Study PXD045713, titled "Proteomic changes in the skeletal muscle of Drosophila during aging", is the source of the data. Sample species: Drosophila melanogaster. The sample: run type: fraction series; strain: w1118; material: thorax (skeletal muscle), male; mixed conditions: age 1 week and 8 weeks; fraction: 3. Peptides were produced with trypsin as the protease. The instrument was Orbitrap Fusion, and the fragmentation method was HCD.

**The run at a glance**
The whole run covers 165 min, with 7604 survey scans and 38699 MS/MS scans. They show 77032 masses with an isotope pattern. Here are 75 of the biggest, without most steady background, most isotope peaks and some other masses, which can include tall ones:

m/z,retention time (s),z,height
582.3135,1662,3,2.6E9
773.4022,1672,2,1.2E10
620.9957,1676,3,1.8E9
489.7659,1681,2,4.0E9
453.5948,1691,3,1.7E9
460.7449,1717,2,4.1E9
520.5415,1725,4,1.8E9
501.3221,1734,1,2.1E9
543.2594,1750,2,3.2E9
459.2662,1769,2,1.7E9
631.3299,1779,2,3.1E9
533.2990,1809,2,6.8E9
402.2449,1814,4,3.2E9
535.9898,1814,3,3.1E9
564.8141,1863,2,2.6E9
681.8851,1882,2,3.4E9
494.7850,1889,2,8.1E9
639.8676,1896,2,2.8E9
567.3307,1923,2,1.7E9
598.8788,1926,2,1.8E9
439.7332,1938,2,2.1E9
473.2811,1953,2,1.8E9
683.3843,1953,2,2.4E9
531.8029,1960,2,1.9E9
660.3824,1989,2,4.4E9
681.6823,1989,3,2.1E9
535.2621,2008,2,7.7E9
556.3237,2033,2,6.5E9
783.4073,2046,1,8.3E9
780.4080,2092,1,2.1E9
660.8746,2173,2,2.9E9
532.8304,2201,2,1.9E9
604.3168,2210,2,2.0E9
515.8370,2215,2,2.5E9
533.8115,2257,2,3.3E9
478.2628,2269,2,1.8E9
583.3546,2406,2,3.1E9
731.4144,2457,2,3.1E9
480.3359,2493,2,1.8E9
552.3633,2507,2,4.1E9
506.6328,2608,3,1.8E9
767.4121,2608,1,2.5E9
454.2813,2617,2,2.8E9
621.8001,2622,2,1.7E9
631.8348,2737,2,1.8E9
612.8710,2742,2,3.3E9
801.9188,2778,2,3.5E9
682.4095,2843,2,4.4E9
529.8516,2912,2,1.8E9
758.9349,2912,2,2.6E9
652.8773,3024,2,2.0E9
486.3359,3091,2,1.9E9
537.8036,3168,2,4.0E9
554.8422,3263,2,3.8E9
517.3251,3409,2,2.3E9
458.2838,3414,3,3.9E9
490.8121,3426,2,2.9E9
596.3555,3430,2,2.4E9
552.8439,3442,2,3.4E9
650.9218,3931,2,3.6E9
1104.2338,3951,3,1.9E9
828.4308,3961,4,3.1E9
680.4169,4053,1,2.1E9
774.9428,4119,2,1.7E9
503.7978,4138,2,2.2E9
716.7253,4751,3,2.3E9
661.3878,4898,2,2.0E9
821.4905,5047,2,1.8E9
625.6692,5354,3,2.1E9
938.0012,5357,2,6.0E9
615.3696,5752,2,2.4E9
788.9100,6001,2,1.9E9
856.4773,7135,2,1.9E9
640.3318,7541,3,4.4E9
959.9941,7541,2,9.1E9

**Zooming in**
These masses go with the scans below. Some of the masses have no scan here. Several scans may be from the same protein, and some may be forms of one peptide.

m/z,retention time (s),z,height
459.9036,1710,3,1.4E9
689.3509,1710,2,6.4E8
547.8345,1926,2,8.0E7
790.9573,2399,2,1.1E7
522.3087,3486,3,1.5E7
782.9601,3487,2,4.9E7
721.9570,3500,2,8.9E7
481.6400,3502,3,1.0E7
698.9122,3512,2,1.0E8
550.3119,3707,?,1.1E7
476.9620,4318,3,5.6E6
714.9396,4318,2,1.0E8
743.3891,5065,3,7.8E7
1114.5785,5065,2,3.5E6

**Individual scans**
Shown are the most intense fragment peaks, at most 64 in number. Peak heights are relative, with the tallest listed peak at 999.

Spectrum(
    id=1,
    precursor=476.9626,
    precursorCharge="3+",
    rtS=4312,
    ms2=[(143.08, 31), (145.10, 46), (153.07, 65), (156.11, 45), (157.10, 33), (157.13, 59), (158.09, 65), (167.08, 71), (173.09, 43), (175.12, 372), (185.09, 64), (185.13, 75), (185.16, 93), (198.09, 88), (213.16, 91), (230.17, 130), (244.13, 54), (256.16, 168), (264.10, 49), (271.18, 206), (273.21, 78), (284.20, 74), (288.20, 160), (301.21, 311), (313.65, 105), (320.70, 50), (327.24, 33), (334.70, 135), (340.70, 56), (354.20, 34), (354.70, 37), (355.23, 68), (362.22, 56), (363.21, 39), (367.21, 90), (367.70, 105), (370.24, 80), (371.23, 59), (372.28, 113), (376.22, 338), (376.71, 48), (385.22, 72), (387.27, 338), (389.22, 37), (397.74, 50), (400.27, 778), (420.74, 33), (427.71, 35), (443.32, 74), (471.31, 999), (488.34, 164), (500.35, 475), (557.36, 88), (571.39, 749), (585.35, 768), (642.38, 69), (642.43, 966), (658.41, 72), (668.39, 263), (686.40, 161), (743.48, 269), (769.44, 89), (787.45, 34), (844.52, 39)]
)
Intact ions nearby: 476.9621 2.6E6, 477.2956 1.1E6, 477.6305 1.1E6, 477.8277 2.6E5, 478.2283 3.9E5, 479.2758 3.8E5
Assignment: [TMT6plex]-AVANTTAALVLR [confident, 99%]
Protein: Rhea, isoform B (rhea, Q9VSL8)
Fragment assignments: 471.31 -> b3, 642.43 -> y6, 400.27 -> b2, 585.35 -> b4, 571.39 -> y5, 500.35 -> y4, 175.12 -> y1, 387.27 -> y3, 301.21 -> b1, 743.48 -> y7, 668.39 -> b5-H2O, 271.18 -> y2-NH3, 256.16 -> int. AAL, 686.40 -> b5, 288.20 -> y2, 230.17 -> whole tag, 372.28 -> a2, 185.16 -> int. LV-CO, 213.16 -> int. LV, 769.44 -> b6-H2O, 557.36 -> a4, 370.24 -> y3-NH3, 273.21 -> a1, 185.13 -> int. AL, 284.20 -> int. ALV, 443.32 -> a3, 658.41 -> a5, 355.23 -> int. AALV, 158.09 -> y1-NH3, 157.13 -> int. AL-CO, 244.13 -> int. TAA, 145.10 -> int. TA-CO, 173.09 -> int. TA, 844.52 -> y8, 787.45 -> b6, 143.08 -> int. AA

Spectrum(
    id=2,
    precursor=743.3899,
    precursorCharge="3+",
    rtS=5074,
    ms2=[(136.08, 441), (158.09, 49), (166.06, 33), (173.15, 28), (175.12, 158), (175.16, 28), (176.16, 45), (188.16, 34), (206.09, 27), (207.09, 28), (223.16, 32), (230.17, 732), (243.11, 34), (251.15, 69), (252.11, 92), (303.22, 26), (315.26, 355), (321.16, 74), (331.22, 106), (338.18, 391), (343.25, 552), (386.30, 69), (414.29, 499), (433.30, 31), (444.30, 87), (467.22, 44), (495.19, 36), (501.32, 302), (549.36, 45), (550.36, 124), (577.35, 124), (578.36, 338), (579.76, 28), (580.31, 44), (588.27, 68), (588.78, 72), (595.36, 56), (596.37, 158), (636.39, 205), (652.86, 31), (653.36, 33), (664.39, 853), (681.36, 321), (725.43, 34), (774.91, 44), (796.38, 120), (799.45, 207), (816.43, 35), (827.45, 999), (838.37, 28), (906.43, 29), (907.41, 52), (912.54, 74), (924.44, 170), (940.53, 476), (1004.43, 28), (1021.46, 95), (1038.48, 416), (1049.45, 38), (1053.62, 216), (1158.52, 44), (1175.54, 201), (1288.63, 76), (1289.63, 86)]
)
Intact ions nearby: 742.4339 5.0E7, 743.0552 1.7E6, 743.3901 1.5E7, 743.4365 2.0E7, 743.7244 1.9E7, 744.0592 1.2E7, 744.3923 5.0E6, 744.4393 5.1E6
Assignment: [TMT6plex]-TLGYYILHNQDTLEYR [confident, 99%]
Protein: Rhea, isoform B (rhea, Q9VSL8)
Fragment assignments: 827.45 -> b5, 664.39 -> b4, 230.17 -> whole tag, 940.53 -> b6, 136.08 -> immonium Y, 1038.48 -> y8, 338.18 -> y2, 681.36 -> y5, 501.32 -> b3, 1053.62 -> b7, 799.45 -> a5, 636.39 -> a4, 1175.54 -> y9, 924.44 -> y7, 175.12 -> y1, 796.38 -> y6, 331.22 -> b1, 1021.46 -> y8-NH3, 252.11 -> int. HN, 444.30 -> b2, 1289.63 -> y10 isotope, 1288.63 -> y10, 912.54 -> a6, 321.16 -> y2-NH3, 588.78 -> y9 2+ isotope, 251.15 -> int. LH, 588.27 -> y9 2+, 907.41 -> y7-NH3, 158.09 -> y1-NH3, 467.22 -> y3, 580.31 -> y4, 1158.52 -> y9-NH3, 495.19 -> int. HNQD, 243.11 -> int. NQ, 653.36 -> b9 2+ isotope, 223.16 -> int. LH-CO, 652.86 -> b9 2+, 906.43 -> y7-H2O, 579.76 -> y9-NH3 2+, 303.22 -> a1

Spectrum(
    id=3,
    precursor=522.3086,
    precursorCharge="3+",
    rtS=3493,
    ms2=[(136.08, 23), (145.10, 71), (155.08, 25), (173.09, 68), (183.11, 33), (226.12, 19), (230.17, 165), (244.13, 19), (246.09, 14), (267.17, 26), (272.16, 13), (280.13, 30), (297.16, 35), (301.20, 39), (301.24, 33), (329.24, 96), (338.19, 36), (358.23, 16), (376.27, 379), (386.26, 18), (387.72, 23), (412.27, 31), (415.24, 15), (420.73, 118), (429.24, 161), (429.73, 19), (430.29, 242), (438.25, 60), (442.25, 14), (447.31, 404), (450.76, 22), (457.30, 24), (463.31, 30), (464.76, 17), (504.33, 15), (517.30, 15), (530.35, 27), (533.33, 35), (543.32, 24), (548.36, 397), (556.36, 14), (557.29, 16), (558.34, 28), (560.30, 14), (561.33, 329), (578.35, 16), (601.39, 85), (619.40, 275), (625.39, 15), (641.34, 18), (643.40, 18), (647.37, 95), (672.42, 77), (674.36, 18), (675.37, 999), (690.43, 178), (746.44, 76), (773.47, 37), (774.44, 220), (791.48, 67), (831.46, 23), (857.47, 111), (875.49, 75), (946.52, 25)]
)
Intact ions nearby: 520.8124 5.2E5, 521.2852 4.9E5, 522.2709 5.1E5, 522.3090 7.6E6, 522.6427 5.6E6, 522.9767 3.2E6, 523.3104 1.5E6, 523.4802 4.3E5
Assignment: [TMT6plex]-VTMNVTAATAK[TMT6plex] [confident, 99%]
Protein: Rhea, isoform B (rhea, Q9VSL8)
Fragment assignments: 675.37 -> b4, 447.31 -> y2, 548.36 -> y3, 376.27 -> y1, 561.33 -> b3, 619.40 -> y4, 430.29 -> b2, 774.44 -> b5, 690.43 -> y5, 230.17 -> whole tag, 857.47 -> b6-H2O, 329.24 -> b1, 647.37 -> a4, 601.39 -> y4-H2O, 672.42 -> y5-H2O, 746.44 -> a5, 875.49 -> b6, 145.10 -> int. TA-CO, 173.09 -> int. TA, 791.48 -> y6, 301.20 -> y4-H2O 2+, 773.47 -> y6-H2O, 533.33 -> a3, 301.24 -> a1, 412.27 -> b2-H2O, 530.35 -> y3-H2O, 155.08 -> int. TA-H2O, 946.52 -> b7, 543.32 -> b3-H2O, 226.12 -> int. TAA-H2O, 244.13 -> int. TAA, 246.09 -> int. MN, 272.16 -> int. VTA

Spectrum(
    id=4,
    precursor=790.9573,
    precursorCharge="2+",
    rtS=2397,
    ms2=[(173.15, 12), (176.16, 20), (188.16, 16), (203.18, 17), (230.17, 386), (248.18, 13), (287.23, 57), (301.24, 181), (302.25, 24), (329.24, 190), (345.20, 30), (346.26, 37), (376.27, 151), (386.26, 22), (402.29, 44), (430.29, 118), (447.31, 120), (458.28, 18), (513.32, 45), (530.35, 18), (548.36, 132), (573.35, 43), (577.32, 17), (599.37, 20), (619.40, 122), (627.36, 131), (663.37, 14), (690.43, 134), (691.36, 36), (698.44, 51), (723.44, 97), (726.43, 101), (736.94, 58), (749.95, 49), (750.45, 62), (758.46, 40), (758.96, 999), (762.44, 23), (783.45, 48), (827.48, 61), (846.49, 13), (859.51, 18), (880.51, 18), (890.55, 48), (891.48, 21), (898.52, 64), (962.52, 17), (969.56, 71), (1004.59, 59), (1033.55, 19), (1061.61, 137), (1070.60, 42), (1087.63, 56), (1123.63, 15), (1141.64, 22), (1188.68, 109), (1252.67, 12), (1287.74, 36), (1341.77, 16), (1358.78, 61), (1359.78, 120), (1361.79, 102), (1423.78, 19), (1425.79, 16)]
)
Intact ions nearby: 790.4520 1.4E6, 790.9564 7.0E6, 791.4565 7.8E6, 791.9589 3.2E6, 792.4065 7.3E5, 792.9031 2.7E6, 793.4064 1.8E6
Compared with scan 3, the neutral mass is about 16.00 Da heavier. Recurring here: scan 3's b1, b2, y1, y2, y3, y4 and y5. Moved by the same mass: scan 3's b3 to 577.32, b4 to 691.36, b6 to 891.48, b7 to 962.52.
Assignment: [TMT6plex]-VTM[Oxidation]NVTAATAK[TMT6plex] [confident, 99%]
Protein: Rhea, isoform B (rhea, Q9VSL8)
Fragment assignments: 758.96 -> parent-CH4SO 2+, 230.17 -> whole tag, 329.24 -> b1, 301.24 -> a1, 376.27 -> y1, 690.43 -> y5, 548.36 -> y3, 627.36 -> b4-CH4SO, 619.40 -> y4, 447.31 -> y2, 430.29 -> b2, 1188.68 -> y10-CH4SO, 726.43 -> b5-CH4SO, 969.56 -> b8-CH4SO, 898.52 -> b7-CH4SO, 827.48 -> b6-CH4SO, 1004.59 -> y8, 1087.63 -> y9-CH4SO, 890.55 -> y7, 513.32 -> b3-CH4SO, 402.29 -> a2, 1070.60 -> b9-CH4SO, 691.36 -> b4, 1141.64 -> b10-CH4SO, 891.48 -> b6, 1033.55 -> b8, 530.35 -> y3-H2O, 962.52 -> b7, 577.32 -> b3, 663.37 -> a4, 1252.67 -> y10

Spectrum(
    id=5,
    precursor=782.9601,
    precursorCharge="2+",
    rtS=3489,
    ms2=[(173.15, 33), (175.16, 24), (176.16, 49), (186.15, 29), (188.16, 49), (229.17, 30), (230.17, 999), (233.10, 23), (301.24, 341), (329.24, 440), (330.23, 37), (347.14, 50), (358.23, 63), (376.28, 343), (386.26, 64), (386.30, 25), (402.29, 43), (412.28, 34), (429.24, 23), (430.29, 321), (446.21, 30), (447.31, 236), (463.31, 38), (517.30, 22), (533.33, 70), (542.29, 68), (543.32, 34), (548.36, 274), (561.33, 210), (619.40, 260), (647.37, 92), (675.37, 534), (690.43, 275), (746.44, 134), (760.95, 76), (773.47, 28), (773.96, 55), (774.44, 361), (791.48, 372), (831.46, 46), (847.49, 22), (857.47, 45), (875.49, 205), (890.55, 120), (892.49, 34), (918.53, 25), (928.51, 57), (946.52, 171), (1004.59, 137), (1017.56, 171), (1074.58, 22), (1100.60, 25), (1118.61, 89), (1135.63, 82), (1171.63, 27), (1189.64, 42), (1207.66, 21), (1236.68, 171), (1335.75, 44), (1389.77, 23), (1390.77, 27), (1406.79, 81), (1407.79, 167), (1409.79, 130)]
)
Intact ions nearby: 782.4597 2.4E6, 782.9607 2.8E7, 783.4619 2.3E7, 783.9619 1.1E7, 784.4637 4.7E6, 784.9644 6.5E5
Same neutral mass as scan 3, in a different charge state and at about the same time. Shared peaks include scan 3's b6, b7, y1, y2, y3, y4, y5 and y6.
Assignment: [TMT6plex]-VTMNVTAATAK[TMT6plex] [confident, 99%]
Protein: Rhea, isoform B (rhea, Q9VSL8)
Fragment assignments: 230.17 -> whole tag, 675.37 -> b4, 329.24 -> b1, 791.48 -> y6, 774.44 -> b5, 376.28 -> y1, 301.24 -> a1, 430.29 -> b2, 690.43 -> y5, 548.36 -> y3, 619.40 -> y4, 447.31 -> y2, 561.33 -> b3, 875.49 -> b6, 946.52 -> b7, 1017.56 -> b8, 1236.68 -> y10, 1004.59 -> y8, 746.44 -> a5, 890.55 -> y7, 647.37 -> a4, 1118.61 -> b9, 1135.63 -> y9, 533.33 -> a3, 928.51 -> b7-H2O, 773.96 -> parent-H2O 2+, 347.14 -> int. TMN, 857.47 -> b6-H2O, 402.29 -> a2, 1189.64 -> b10, 412.28 -> b2-H2O, 543.32 -> b3-H2O, 446.21 -> int. TMNV, 773.47 -> y6-H2O, 1171.63 -> b10-H2O, 918.53 -> a7, 1100.60 -> b9-H2O, 233.10 -> int. TM, 847.49 -> a6

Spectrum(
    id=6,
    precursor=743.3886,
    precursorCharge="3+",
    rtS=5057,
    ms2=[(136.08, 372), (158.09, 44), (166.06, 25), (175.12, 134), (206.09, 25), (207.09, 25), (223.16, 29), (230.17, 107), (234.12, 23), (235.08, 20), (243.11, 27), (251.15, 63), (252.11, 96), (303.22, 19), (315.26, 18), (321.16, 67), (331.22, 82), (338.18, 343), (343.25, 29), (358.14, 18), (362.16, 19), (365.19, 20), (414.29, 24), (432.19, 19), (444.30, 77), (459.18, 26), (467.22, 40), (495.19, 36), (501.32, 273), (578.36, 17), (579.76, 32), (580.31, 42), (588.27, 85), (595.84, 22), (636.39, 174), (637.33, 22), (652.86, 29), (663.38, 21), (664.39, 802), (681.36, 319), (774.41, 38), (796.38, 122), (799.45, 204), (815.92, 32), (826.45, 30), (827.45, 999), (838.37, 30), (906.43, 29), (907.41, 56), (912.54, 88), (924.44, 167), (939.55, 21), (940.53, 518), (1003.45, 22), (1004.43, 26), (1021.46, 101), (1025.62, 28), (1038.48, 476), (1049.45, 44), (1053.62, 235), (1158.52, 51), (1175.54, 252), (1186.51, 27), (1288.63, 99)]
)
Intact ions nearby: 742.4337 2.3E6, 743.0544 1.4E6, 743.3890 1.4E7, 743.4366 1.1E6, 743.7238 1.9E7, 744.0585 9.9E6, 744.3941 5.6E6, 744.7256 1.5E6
The same precursor as scan 2 and at about the same time. Shared peaks include scan 2's y4, y5, y6, y7, y8, y9, y9 2+ and y10.
Assignment: [TMT6plex]-TLGYYILHNQDTLEYR [confident, 99%]
Protein: Rhea, isoform B (rhea, Q9VSL8)
Fragment assignments: 827.45 -> b5, 664.39 -> b4, 940.53 -> b6, 1038.48 -> y8, 136.08 -> immonium Y, 338.18 -> y2, 681.36 -> y5, 501.32 -> b3, 1175.54 -> y9, 1053.62 -> b7, 799.45 -> a5, 636.39 -> a4, 924.44 -> y7, 175.12 -> y1, 796.38 -> y6, 230.17 -> whole tag, 1021.46 -> y8-NH3, 1288.63 -> y10, 252.11 -> int. HN, 912.54 -> a6, 588.27 -> y9 2+, 331.22 -> b1, 444.30 -> b2, 321.16 -> y2-NH3, 251.15 -> int. LH, 907.41 -> y7-NH3, 1158.52 -> y9-NH3, 158.09 -> y1-NH3, 580.31 -> y4, 467.22 -> y3, 774.41 -> b11 2+, 495.19 -> int. HNQD, 579.76 -> y9-NH3 2+, 815.92 -> b12-H2O 2+, 223.16 -> int. LH-CO, 652.86 -> b9 2+, 906.43 -> y7-H2O, 1025.62 -> a7, 243.11 -> int. NQ, 459.18 -> int. NQDT, 595.84 -> b8 2+, 365.19 -> int. LHN, 303.22 -> a1, 358.14 -> int. NQD

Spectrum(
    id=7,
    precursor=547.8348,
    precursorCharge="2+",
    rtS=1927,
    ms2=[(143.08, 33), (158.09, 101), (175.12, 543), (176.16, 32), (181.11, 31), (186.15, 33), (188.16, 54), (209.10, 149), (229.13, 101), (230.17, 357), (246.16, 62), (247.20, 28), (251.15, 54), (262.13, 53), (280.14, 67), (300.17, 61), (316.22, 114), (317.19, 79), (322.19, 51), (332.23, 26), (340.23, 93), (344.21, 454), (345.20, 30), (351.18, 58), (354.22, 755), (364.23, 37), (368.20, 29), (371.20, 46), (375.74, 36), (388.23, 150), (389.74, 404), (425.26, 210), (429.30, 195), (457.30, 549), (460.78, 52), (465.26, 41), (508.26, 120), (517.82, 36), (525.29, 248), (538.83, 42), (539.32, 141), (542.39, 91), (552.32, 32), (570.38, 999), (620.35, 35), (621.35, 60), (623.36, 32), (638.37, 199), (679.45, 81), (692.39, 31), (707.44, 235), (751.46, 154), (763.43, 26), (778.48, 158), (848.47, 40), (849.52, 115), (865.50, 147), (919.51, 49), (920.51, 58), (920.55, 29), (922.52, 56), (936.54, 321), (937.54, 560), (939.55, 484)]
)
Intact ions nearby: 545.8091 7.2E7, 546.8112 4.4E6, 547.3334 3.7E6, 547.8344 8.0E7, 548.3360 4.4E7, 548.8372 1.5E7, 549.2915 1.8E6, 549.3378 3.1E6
Assignment: [TMT6plex]-NLLHAAAR [confident, 99%]
Protein: Rhea, isoform B (rhea, Q9VSL8)
Fragment assignments: 570.38 -> b3, 354.22 -> b4 2+, 457.30 -> b2, 175.12 -> y1, 344.21 -> b1, 389.74 -> b5 2+, 230.17 -> whole tag, 525.29 -> y5, 707.44 -> b4, 425.26 -> b6 2+, 638.37 -> y6, 429.30 -> a2, 778.48 -> b5, 751.46 -> y7, 388.23 -> y4, 209.10 -> int. HA, 539.32 -> parent-NH3 2+, 508.26 -> y5-NH3, 849.52 -> b6, 316.22 -> a1, 229.13 -> y2-NH3, 158.09 -> y1-NH3, 542.39 -> a3, 679.45 -> a4, 317.19 -> y3, 280.14 -> int. HAA, 246.16 -> y2, 300.17 -> y3-NH3, 621.35 -> y6-NH3, 351.18 -> int. HAAA, 251.15 -> int. LH, 460.78 -> b7 2+, 322.19 -> int. LHA, 371.20 -> y4-NH3, 538.83 -> parent-H2O 2+, 364.23 -> int. LLH, 143.08 -> int. AA, 181.11 -> int. HA-CO, 920.55 -> b7

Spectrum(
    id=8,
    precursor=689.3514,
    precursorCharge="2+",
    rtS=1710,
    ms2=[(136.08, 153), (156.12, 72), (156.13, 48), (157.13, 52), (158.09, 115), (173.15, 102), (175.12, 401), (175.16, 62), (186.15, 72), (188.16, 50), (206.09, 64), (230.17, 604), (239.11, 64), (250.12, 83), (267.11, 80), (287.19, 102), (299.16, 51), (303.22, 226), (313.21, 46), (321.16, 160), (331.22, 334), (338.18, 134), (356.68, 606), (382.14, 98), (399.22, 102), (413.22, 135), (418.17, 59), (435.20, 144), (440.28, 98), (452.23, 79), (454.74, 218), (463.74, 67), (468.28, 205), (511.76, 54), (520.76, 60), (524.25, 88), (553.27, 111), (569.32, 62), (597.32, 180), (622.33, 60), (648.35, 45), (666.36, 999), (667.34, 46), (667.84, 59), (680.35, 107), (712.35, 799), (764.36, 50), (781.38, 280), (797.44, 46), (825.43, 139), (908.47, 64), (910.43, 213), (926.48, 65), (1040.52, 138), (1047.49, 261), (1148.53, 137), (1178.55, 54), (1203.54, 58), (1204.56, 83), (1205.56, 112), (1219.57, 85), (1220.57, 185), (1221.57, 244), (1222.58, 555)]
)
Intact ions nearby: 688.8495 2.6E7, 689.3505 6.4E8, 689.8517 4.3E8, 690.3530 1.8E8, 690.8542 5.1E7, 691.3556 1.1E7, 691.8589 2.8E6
Assignment: [TMT6plex]-THEDLTNYR [confident, 99%]
Protein: General odorant-binding protein 99b (Obp99b, Q9VAI6)
Fragment assignments: 666.36 -> y5, 712.35 -> b4, 356.68 -> b4 2+, 230.17 -> whole tag, 175.12 -> y1, 331.22 -> b1, 781.38 -> y6, 1047.49 -> y8, 303.22 -> a1, 454.74 -> b6-H2O 2+, 910.43 -> y7, 468.28 -> b2, 597.32 -> b3, 321.16 -> y2-NH3, 136.08 -> immonium Y, 435.20 -> y3-NH3, 825.43 -> b5, 1040.52 -> b7, 413.22 -> b5 2+, 338.18 -> y2, 158.09 -> y1-NH3, 553.27 -> y4, 680.35 -> parent-H2O 2+, 440.28 -> a2, 382.14 -> int. HED, 524.25 -> y8 2+, 267.11 -> int. HE, 452.23 -> y3, 463.74 -> b6 2+, 926.48 -> b6, 239.11 -> int. HE-CO, 908.47 -> b6-H2O, 569.32 -> a3, 520.76 -> b7 2+, 511.76 -> b7-H2O 2+, 764.36 -> y6-NH3, 797.44 -> a5, 648.35 -> y5-H2O

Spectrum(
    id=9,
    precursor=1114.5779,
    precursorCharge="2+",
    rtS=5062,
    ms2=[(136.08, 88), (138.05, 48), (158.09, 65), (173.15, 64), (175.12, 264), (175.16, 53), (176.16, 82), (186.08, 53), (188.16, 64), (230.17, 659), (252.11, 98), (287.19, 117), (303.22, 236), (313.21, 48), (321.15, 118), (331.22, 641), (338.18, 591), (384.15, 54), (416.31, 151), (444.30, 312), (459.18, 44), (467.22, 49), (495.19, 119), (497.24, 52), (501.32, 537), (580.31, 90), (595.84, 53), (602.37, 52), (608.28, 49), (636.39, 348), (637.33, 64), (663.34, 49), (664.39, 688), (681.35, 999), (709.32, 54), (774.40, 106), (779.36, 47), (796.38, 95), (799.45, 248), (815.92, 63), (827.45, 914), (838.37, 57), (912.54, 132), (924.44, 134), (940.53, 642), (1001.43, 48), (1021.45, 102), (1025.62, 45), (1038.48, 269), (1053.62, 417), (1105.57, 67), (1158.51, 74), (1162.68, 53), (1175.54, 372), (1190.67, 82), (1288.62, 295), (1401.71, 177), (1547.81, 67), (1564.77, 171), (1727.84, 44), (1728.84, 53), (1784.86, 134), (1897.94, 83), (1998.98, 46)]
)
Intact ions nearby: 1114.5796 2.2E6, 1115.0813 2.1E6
Same neutral mass as scan 6, in a different charge state and at about the same time. Recurring here: that scan's y3, y4, y5, y6, y7, y8, y9 and y10.
Assignment: [TMT6plex]-TLGYYILHNQDTLEYR [confident, 99%]
Protein: Rhea, isoform B (rhea, Q9VSL8)
Fragment assignments: 681.35 -> y5, 827.45 -> b5, 664.39 -> b4, 230.17 -> whole tag, 940.53 -> b6, 331.22 -> b1, 338.18 -> y2, 501.32 -> b3, 1053.62 -> b7, 1175.54 -> y9, 636.39 -> a4, 444.30 -> b2, 1288.62 -> y10, 1038.48 -> y8, 175.12 -> y1, 799.45 -> a5, 303.22 -> a1, 1401.71 -> y11, 1564.77 -> y12, 416.31 -> a2, 924.44 -> y7, 1784.86 -> y14, 912.54 -> a6, 495.19 -> int. HNQD, 321.15 -> y2-NH3, 774.40 -> b11 2+, 1021.45 -> y8-NH3, 252.11 -> int. HN, 796.38 -> y6, 580.31 -> y4, 136.08 -> immonium Y, 1897.94 -> y15, 1190.67 -> b8, 1158.51 -> y9-NH3, 1547.81 -> b11, 1105.57 -> parent-H2O 2+, 158.09 -> y1-NH3, 815.92 -> b12-H2O 2+, 384.15 -> int. GYY, 1162.68 -> a8, 595.84 -> b8 2+, 1728.84 -> y13 isotope, 497.24 -> int. LGYY, 467.22 -> y3, 663.34 -> y5-H2O, 779.36 -> y6-NH3, 1025.62 -> a7, 1727.84 -> y13, 459.18 -> int. NQDT

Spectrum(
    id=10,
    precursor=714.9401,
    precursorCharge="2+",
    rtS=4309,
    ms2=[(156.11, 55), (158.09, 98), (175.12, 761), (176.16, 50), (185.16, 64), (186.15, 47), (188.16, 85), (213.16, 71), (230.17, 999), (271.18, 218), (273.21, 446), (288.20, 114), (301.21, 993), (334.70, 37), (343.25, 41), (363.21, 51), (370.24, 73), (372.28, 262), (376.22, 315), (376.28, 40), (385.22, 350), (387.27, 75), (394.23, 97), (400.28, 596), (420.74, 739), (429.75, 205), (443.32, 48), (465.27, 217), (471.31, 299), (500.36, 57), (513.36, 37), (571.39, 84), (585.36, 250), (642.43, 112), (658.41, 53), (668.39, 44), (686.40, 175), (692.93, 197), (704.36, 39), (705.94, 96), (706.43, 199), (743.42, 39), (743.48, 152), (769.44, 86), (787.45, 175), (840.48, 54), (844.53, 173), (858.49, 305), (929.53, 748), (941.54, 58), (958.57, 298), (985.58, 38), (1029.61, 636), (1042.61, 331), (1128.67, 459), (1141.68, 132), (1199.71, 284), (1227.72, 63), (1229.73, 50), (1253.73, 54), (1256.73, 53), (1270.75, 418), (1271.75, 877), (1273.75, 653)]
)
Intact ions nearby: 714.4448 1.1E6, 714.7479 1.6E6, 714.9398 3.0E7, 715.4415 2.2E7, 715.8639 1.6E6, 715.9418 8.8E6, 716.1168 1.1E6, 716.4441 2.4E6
Same neutral mass as scan 1, in a different charge state and at about the same time. Shared peaks include scan 1's y1, y2, y3, y4, y5, y6, y7 and y8.
Assignment: [TMT6plex]-AVANTTAALVLR [confident, 99%]
Protein: Rhea, isoform B (rhea, Q9VSL8)
Fragment assignments: 230.17 -> whole tag, 301.21 -> b1, 175.12 -> y1, 929.53 -> b8, 1029.61 -> y10, 400.28 -> b2, 1128.67 -> y11, 273.21 -> a1, 1042.61 -> b9, 858.49 -> b7, 471.31 -> b3, 958.57 -> y9, 372.28 -> a2, 585.36 -> b4, 271.18 -> y2-NH3, 706.43 -> parent-NH3 2+, 787.45 -> b6, 686.40 -> b5, 844.53 -> y8, 743.48 -> y7, 1141.68 -> b10, 288.20 -> y2, 642.43 -> y6, 158.09 -> y1-NH3, 705.94 -> parent-H2O 2+, 769.44 -> b6-H2O, 571.39 -> y5, 387.27 -> y3, 370.24 -> y3-NH3, 213.16 -> int. LV, 185.16 -> int. LV-CO, 941.54 -> y9-NH3, 500.36 -> y4, 840.48 -> b7-H2O, 658.41 -> a5, 443.32 -> a3, 668.39 -> b5-H2O

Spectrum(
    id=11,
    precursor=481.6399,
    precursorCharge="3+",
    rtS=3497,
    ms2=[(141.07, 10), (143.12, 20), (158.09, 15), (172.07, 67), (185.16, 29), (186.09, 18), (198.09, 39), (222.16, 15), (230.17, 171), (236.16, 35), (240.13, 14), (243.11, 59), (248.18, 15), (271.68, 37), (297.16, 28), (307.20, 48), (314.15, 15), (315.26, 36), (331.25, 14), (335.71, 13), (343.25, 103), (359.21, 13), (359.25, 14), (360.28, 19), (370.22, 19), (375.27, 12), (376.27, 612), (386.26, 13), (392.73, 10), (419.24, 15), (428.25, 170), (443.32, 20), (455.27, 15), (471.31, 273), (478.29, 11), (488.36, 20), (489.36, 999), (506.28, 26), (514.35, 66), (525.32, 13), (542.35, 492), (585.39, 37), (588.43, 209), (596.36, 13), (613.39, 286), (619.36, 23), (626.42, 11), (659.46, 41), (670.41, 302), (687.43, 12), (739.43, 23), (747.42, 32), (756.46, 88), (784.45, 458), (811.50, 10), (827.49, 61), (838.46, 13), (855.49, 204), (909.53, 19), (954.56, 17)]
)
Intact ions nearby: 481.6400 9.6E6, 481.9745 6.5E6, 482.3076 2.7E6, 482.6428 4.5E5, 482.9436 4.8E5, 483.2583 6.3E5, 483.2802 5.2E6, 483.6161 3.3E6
Assignment: [TMT6plex]-LQAAGNAVIK[TMT6plex] [confident, 99%]
Protein: Rhea, isoform B (rhea, Q9VSL8)
Fragment assignments: 489.36 -> y2, 376.27 -> y1, 542.35 -> b3, 784.45 -> b6, 670.41 -> b5, 613.39 -> b4, 471.31 -> b2, 588.43 -> y3, 855.49 -> b7, 230.17 -> whole tag, 343.25 -> b1, 756.46 -> a6, 172.07 -> int. GN, 514.35 -> a3, 827.49 -> a7, 243.11 -> int. AGN, 659.46 -> y4, 585.39 -> a4, 315.26 -> a1, 443.32 -> a2, 186.09 -> int. NA, 954.56 -> b8, 314.15 -> int. AAGN, 158.09 -> int. NA-CO, 359.25 -> y1-NH3, 596.36 -> b4-NH3, 525.32 -> b3-NH3, 838.46 -> b7-NH3

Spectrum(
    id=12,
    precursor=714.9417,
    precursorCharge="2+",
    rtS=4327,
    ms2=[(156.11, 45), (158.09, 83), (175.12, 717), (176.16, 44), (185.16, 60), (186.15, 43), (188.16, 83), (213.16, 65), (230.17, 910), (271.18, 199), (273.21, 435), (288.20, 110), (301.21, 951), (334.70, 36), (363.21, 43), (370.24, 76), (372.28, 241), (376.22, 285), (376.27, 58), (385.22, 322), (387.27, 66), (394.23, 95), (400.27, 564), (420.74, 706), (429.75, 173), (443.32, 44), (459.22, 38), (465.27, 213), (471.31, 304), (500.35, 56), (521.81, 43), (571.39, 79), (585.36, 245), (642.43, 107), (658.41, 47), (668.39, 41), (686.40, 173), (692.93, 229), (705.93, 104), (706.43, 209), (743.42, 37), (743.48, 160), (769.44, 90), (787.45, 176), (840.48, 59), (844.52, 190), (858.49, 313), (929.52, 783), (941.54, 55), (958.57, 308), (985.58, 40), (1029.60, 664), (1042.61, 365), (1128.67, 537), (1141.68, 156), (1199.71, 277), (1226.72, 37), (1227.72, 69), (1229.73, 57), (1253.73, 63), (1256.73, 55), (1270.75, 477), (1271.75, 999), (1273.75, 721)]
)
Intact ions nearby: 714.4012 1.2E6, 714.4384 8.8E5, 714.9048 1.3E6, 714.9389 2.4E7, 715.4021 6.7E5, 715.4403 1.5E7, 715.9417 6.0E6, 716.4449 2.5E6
The same neutral mass as scan 1, in a different charge state and at about the same time. The peaks in common include that scan's y1, y2, y3, y4, y5, y6, y7 and y8.
Assignment: [TMT6plex]-AVANTTAALVLR [confident, 99%]
Protein: Rhea, isoform B (rhea, Q9VSL8)
Fragment assignments: 301.21 -> b1, 230.17 -> whole tag, 929.52 -> b8, 175.12 -> y1, 1029.60 -> y10, 400.27 -> b2, 1128.67 -> y11, 273.21 -> a1, 1042.61 -> b9, 858.49 -> b7, 958.57 -> y9, 471.31 -> b3, 585.36 -> b4, 372.28 -> a2, 706.43 -> parent-NH3 2+, 271.18 -> y2-NH3, 844.52 -> y8, 787.45 -> b6, 686.40 -> b5, 743.48 -> y7, 1141.68 -> b10, 288.20 -> y2, 642.43 -> y6, 705.93 -> parent-H2O 2+, 769.44 -> b6-H2O, 158.09 -> y1-NH3, 571.39 -> y5, 370.24 -> y3-NH3, 387.27 -> y3, 213.16 -> int. LV, 185.16 -> int. LV-CO, 840.48 -> b7-H2O, 500.35 -> y4, 941.54 -> y9-NH3, 658.41 -> a5, 443.32 -> a3, 668.39 -> b5-H2O

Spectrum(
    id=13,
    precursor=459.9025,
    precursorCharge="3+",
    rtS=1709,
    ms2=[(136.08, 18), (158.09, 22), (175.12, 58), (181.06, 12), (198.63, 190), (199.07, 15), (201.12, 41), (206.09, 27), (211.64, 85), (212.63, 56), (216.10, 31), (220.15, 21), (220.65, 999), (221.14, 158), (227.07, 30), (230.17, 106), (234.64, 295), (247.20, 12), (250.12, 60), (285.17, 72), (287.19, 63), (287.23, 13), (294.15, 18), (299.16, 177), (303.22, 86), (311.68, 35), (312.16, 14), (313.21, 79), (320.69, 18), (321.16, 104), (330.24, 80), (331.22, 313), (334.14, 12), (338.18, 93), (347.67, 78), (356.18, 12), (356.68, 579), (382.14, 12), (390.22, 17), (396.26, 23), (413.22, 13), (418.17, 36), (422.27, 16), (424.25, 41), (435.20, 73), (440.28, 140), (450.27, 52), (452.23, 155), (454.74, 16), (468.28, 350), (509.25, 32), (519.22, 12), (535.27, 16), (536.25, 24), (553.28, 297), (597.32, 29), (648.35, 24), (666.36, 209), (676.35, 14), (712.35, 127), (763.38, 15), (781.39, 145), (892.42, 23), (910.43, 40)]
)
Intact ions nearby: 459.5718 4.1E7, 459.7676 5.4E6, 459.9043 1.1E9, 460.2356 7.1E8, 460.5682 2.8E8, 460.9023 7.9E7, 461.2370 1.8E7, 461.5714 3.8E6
The same neutral mass as scan 8, at another charge and at about the same time. Recurring here: that scan's b5 2+, y1, y2, y3, y4, y5, y6 and y7.
Assignment: [TMT6plex]-THEDLTNYR [confident, 99%]
Protein: General odorant-binding protein 99b (Obp99b, Q9VAI6)
Fragment assignments: 356.68 -> b4 2+, 468.28 -> b2, 331.22 -> b1, 553.28 -> y4, 234.64 -> b2 2+, 666.36 -> y5, 299.16 -> b3 2+, 452.23 -> y3, 781.39 -> y6, 440.28 -> a2, 712.35 -> b4, 230.17 -> whole tag, 321.16 -> y2-NH3, 338.18 -> y2, 303.22 -> a1, 347.67 -> b4-H2O 2+, 435.20 -> y3-NH3, 175.12 -> y1, 450.27 -> b2-H2O, 910.43 -> y7, 216.10 -> int. TN, 597.32 -> b3, 648.35 -> y5-H2O, 536.25 -> y4-NH3, 892.42 -> y7-H2O, 158.09 -> y1-NH3, 136.08 -> immonium Y, 454.74 -> b6-H2O 2+, 535.27 -> y4-H2O, 763.38 -> y6-H2O, 413.22 -> b5 2+, 382.14 -> int. HED

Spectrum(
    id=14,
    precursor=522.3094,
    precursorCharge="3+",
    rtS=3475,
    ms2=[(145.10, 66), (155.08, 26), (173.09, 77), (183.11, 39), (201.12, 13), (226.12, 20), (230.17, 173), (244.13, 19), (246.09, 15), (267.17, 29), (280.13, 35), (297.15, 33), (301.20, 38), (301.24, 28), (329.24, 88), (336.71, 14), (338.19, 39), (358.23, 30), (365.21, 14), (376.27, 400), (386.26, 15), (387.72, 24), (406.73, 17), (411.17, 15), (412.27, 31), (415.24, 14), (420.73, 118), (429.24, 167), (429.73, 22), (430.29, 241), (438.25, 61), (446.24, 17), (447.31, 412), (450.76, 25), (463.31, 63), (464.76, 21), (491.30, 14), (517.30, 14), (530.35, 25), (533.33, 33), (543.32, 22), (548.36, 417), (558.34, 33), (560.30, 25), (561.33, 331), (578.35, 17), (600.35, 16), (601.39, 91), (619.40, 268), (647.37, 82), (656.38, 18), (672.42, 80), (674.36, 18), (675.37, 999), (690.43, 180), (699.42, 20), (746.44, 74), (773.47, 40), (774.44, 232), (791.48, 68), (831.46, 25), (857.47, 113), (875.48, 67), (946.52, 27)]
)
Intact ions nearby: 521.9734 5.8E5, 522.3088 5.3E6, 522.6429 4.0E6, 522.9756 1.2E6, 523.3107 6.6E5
The same neutral mass as scan 5, in a different charge state and at about the same time. Shared peaks include that scan's b6, b7, y1, y2, y3, y4, y5 and y6.
Assignment: [TMT6plex]-VTMNVTAATAK[TMT6plex] [confident, 99%]
Protein: Rhea, isoform B (rhea, Q9VSL8)
Fragment assignments: 675.37 -> b4, 548.36 -> y3, 447.31 -> y2, 376.27 -> y1, 561.33 -> b3, 619.40 -> y4, 430.29 -> b2, 774.44 -> b5, 690.43 -> y5, 230.17 -> whole tag, 857.47 -> b6-H2O, 601.39 -> y4-H2O, 329.24 -> b1, 647.37 -> a4, 672.42 -> y5-H2O, 173.09 -> int. TA, 746.44 -> a5, 791.48 -> y6, 875.48 -> b6, 145.10 -> int. TA-CO, 773.47 -> y6-H2O, 183.11 -> int. VT-H2O, 301.20 -> y4-H2O 2+, 533.33 -> a3, 412.27 -> b2-H2O, 301.24 -> a1, 946.52 -> b7, 155.08 -> int. TA-H2O, 530.35 -> y3-H2O, 543.32 -> b3-H2O, 226.12 -> int. TAA-H2O, 244.13 -> int. TAA, 246.09 -> int. MN, 336.71 -> y5-H2O 2+, 201.12 -> int. VT

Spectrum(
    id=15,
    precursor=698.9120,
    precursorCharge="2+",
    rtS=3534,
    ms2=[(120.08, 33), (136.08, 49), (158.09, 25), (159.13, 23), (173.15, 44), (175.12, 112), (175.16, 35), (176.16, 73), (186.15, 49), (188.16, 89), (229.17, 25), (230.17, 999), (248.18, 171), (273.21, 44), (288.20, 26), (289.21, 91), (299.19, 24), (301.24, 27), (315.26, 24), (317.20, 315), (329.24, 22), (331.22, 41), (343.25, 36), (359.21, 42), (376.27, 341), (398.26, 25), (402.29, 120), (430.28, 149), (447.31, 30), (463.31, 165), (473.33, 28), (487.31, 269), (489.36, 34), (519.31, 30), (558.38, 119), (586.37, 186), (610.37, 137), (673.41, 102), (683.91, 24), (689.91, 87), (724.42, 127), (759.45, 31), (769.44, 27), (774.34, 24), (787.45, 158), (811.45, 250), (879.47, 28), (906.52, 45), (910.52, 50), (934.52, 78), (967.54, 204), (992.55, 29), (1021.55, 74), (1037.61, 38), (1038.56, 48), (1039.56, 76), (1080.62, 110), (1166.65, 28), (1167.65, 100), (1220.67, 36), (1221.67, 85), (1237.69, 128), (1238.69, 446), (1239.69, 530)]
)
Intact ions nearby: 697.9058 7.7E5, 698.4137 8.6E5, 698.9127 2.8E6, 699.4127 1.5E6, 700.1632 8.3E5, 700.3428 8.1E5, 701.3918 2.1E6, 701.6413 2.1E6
Assignment: [TMT6plex]-SIGVSNFSK[TMT6plex] [confident, 99%]
Protein: LD24679p (Ar5, Q9VHX4)
Fragment assignments: 230.17 -> whole tag, 376.27 -> y1, 317.20 -> b1, 487.31 -> b3, 811.45 -> y5, 967.54 -> y7, 586.37 -> b4, 463.31 -> y2, 787.45 -> b6, 430.28 -> b2, 610.37 -> y3, 724.42 -> y4, 402.29 -> a2, 558.38 -> a4, 1080.62 -> y8, 673.41 -> b5, 289.21 -> a1, 689.91 -> parent-H2O 2+, 934.52 -> b7, 1021.55 -> b8, 910.52 -> y6, 906.52 -> a7, 120.08 -> immonium F, 759.45 -> a6, 769.44 -> b6-H2O

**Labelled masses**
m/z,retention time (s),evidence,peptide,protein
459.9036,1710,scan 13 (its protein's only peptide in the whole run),[TMT6plex]-THEDLTNYR,Obp99b (rests on one peptide)
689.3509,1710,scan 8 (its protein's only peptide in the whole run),[TMT6plex]-THEDLTNYR,Obp99b (rests on one peptide)
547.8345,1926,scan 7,[TMT6plex]-NLLHAAAR,rhea
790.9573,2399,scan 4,[TMT6plex]-VTM[Oxidation]NVTAATAK[TMT6plex],rhea
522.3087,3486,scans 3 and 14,[TMT6plex]-VTMNVTAATAK[TMT6plex],rhea
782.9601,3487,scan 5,[TMT6plex]-VTMNVTAATAK[TMT6plex],rhea
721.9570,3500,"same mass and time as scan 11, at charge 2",[TMT6plex]-LQAAGNAVIK[TMT6plex],rhea
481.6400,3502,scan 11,[TMT6plex]-LQAAGNAVIK[TMT6plex],rhea
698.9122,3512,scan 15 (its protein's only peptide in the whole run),[TMT6plex]-SIGVSNFSK[TMT6plex],Ar5 (rests on one peptide)
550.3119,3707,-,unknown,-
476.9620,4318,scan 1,[TMT6plex]-AVANTTAALVLR,rhea
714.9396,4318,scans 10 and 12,[TMT6plex]-AVANTTAALVLR,rhea
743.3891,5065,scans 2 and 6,[TMT6plex]-TLGYYILHNQDTLEYR,rhea
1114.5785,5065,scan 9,[TMT6plex]-TLGYYILHNQDTLEYR,rhea

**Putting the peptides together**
- Scans 1, 2, 3, 4, 5, 6, 7, 9, 10, 11, 12 and 14: 5 peptides of Rhea, isoform B (rhea, Q9VSL8). These scans cover residues 69-84, 692-703, 1343-1350, 2188-2198 and 2463-2472 of its 2836 residues.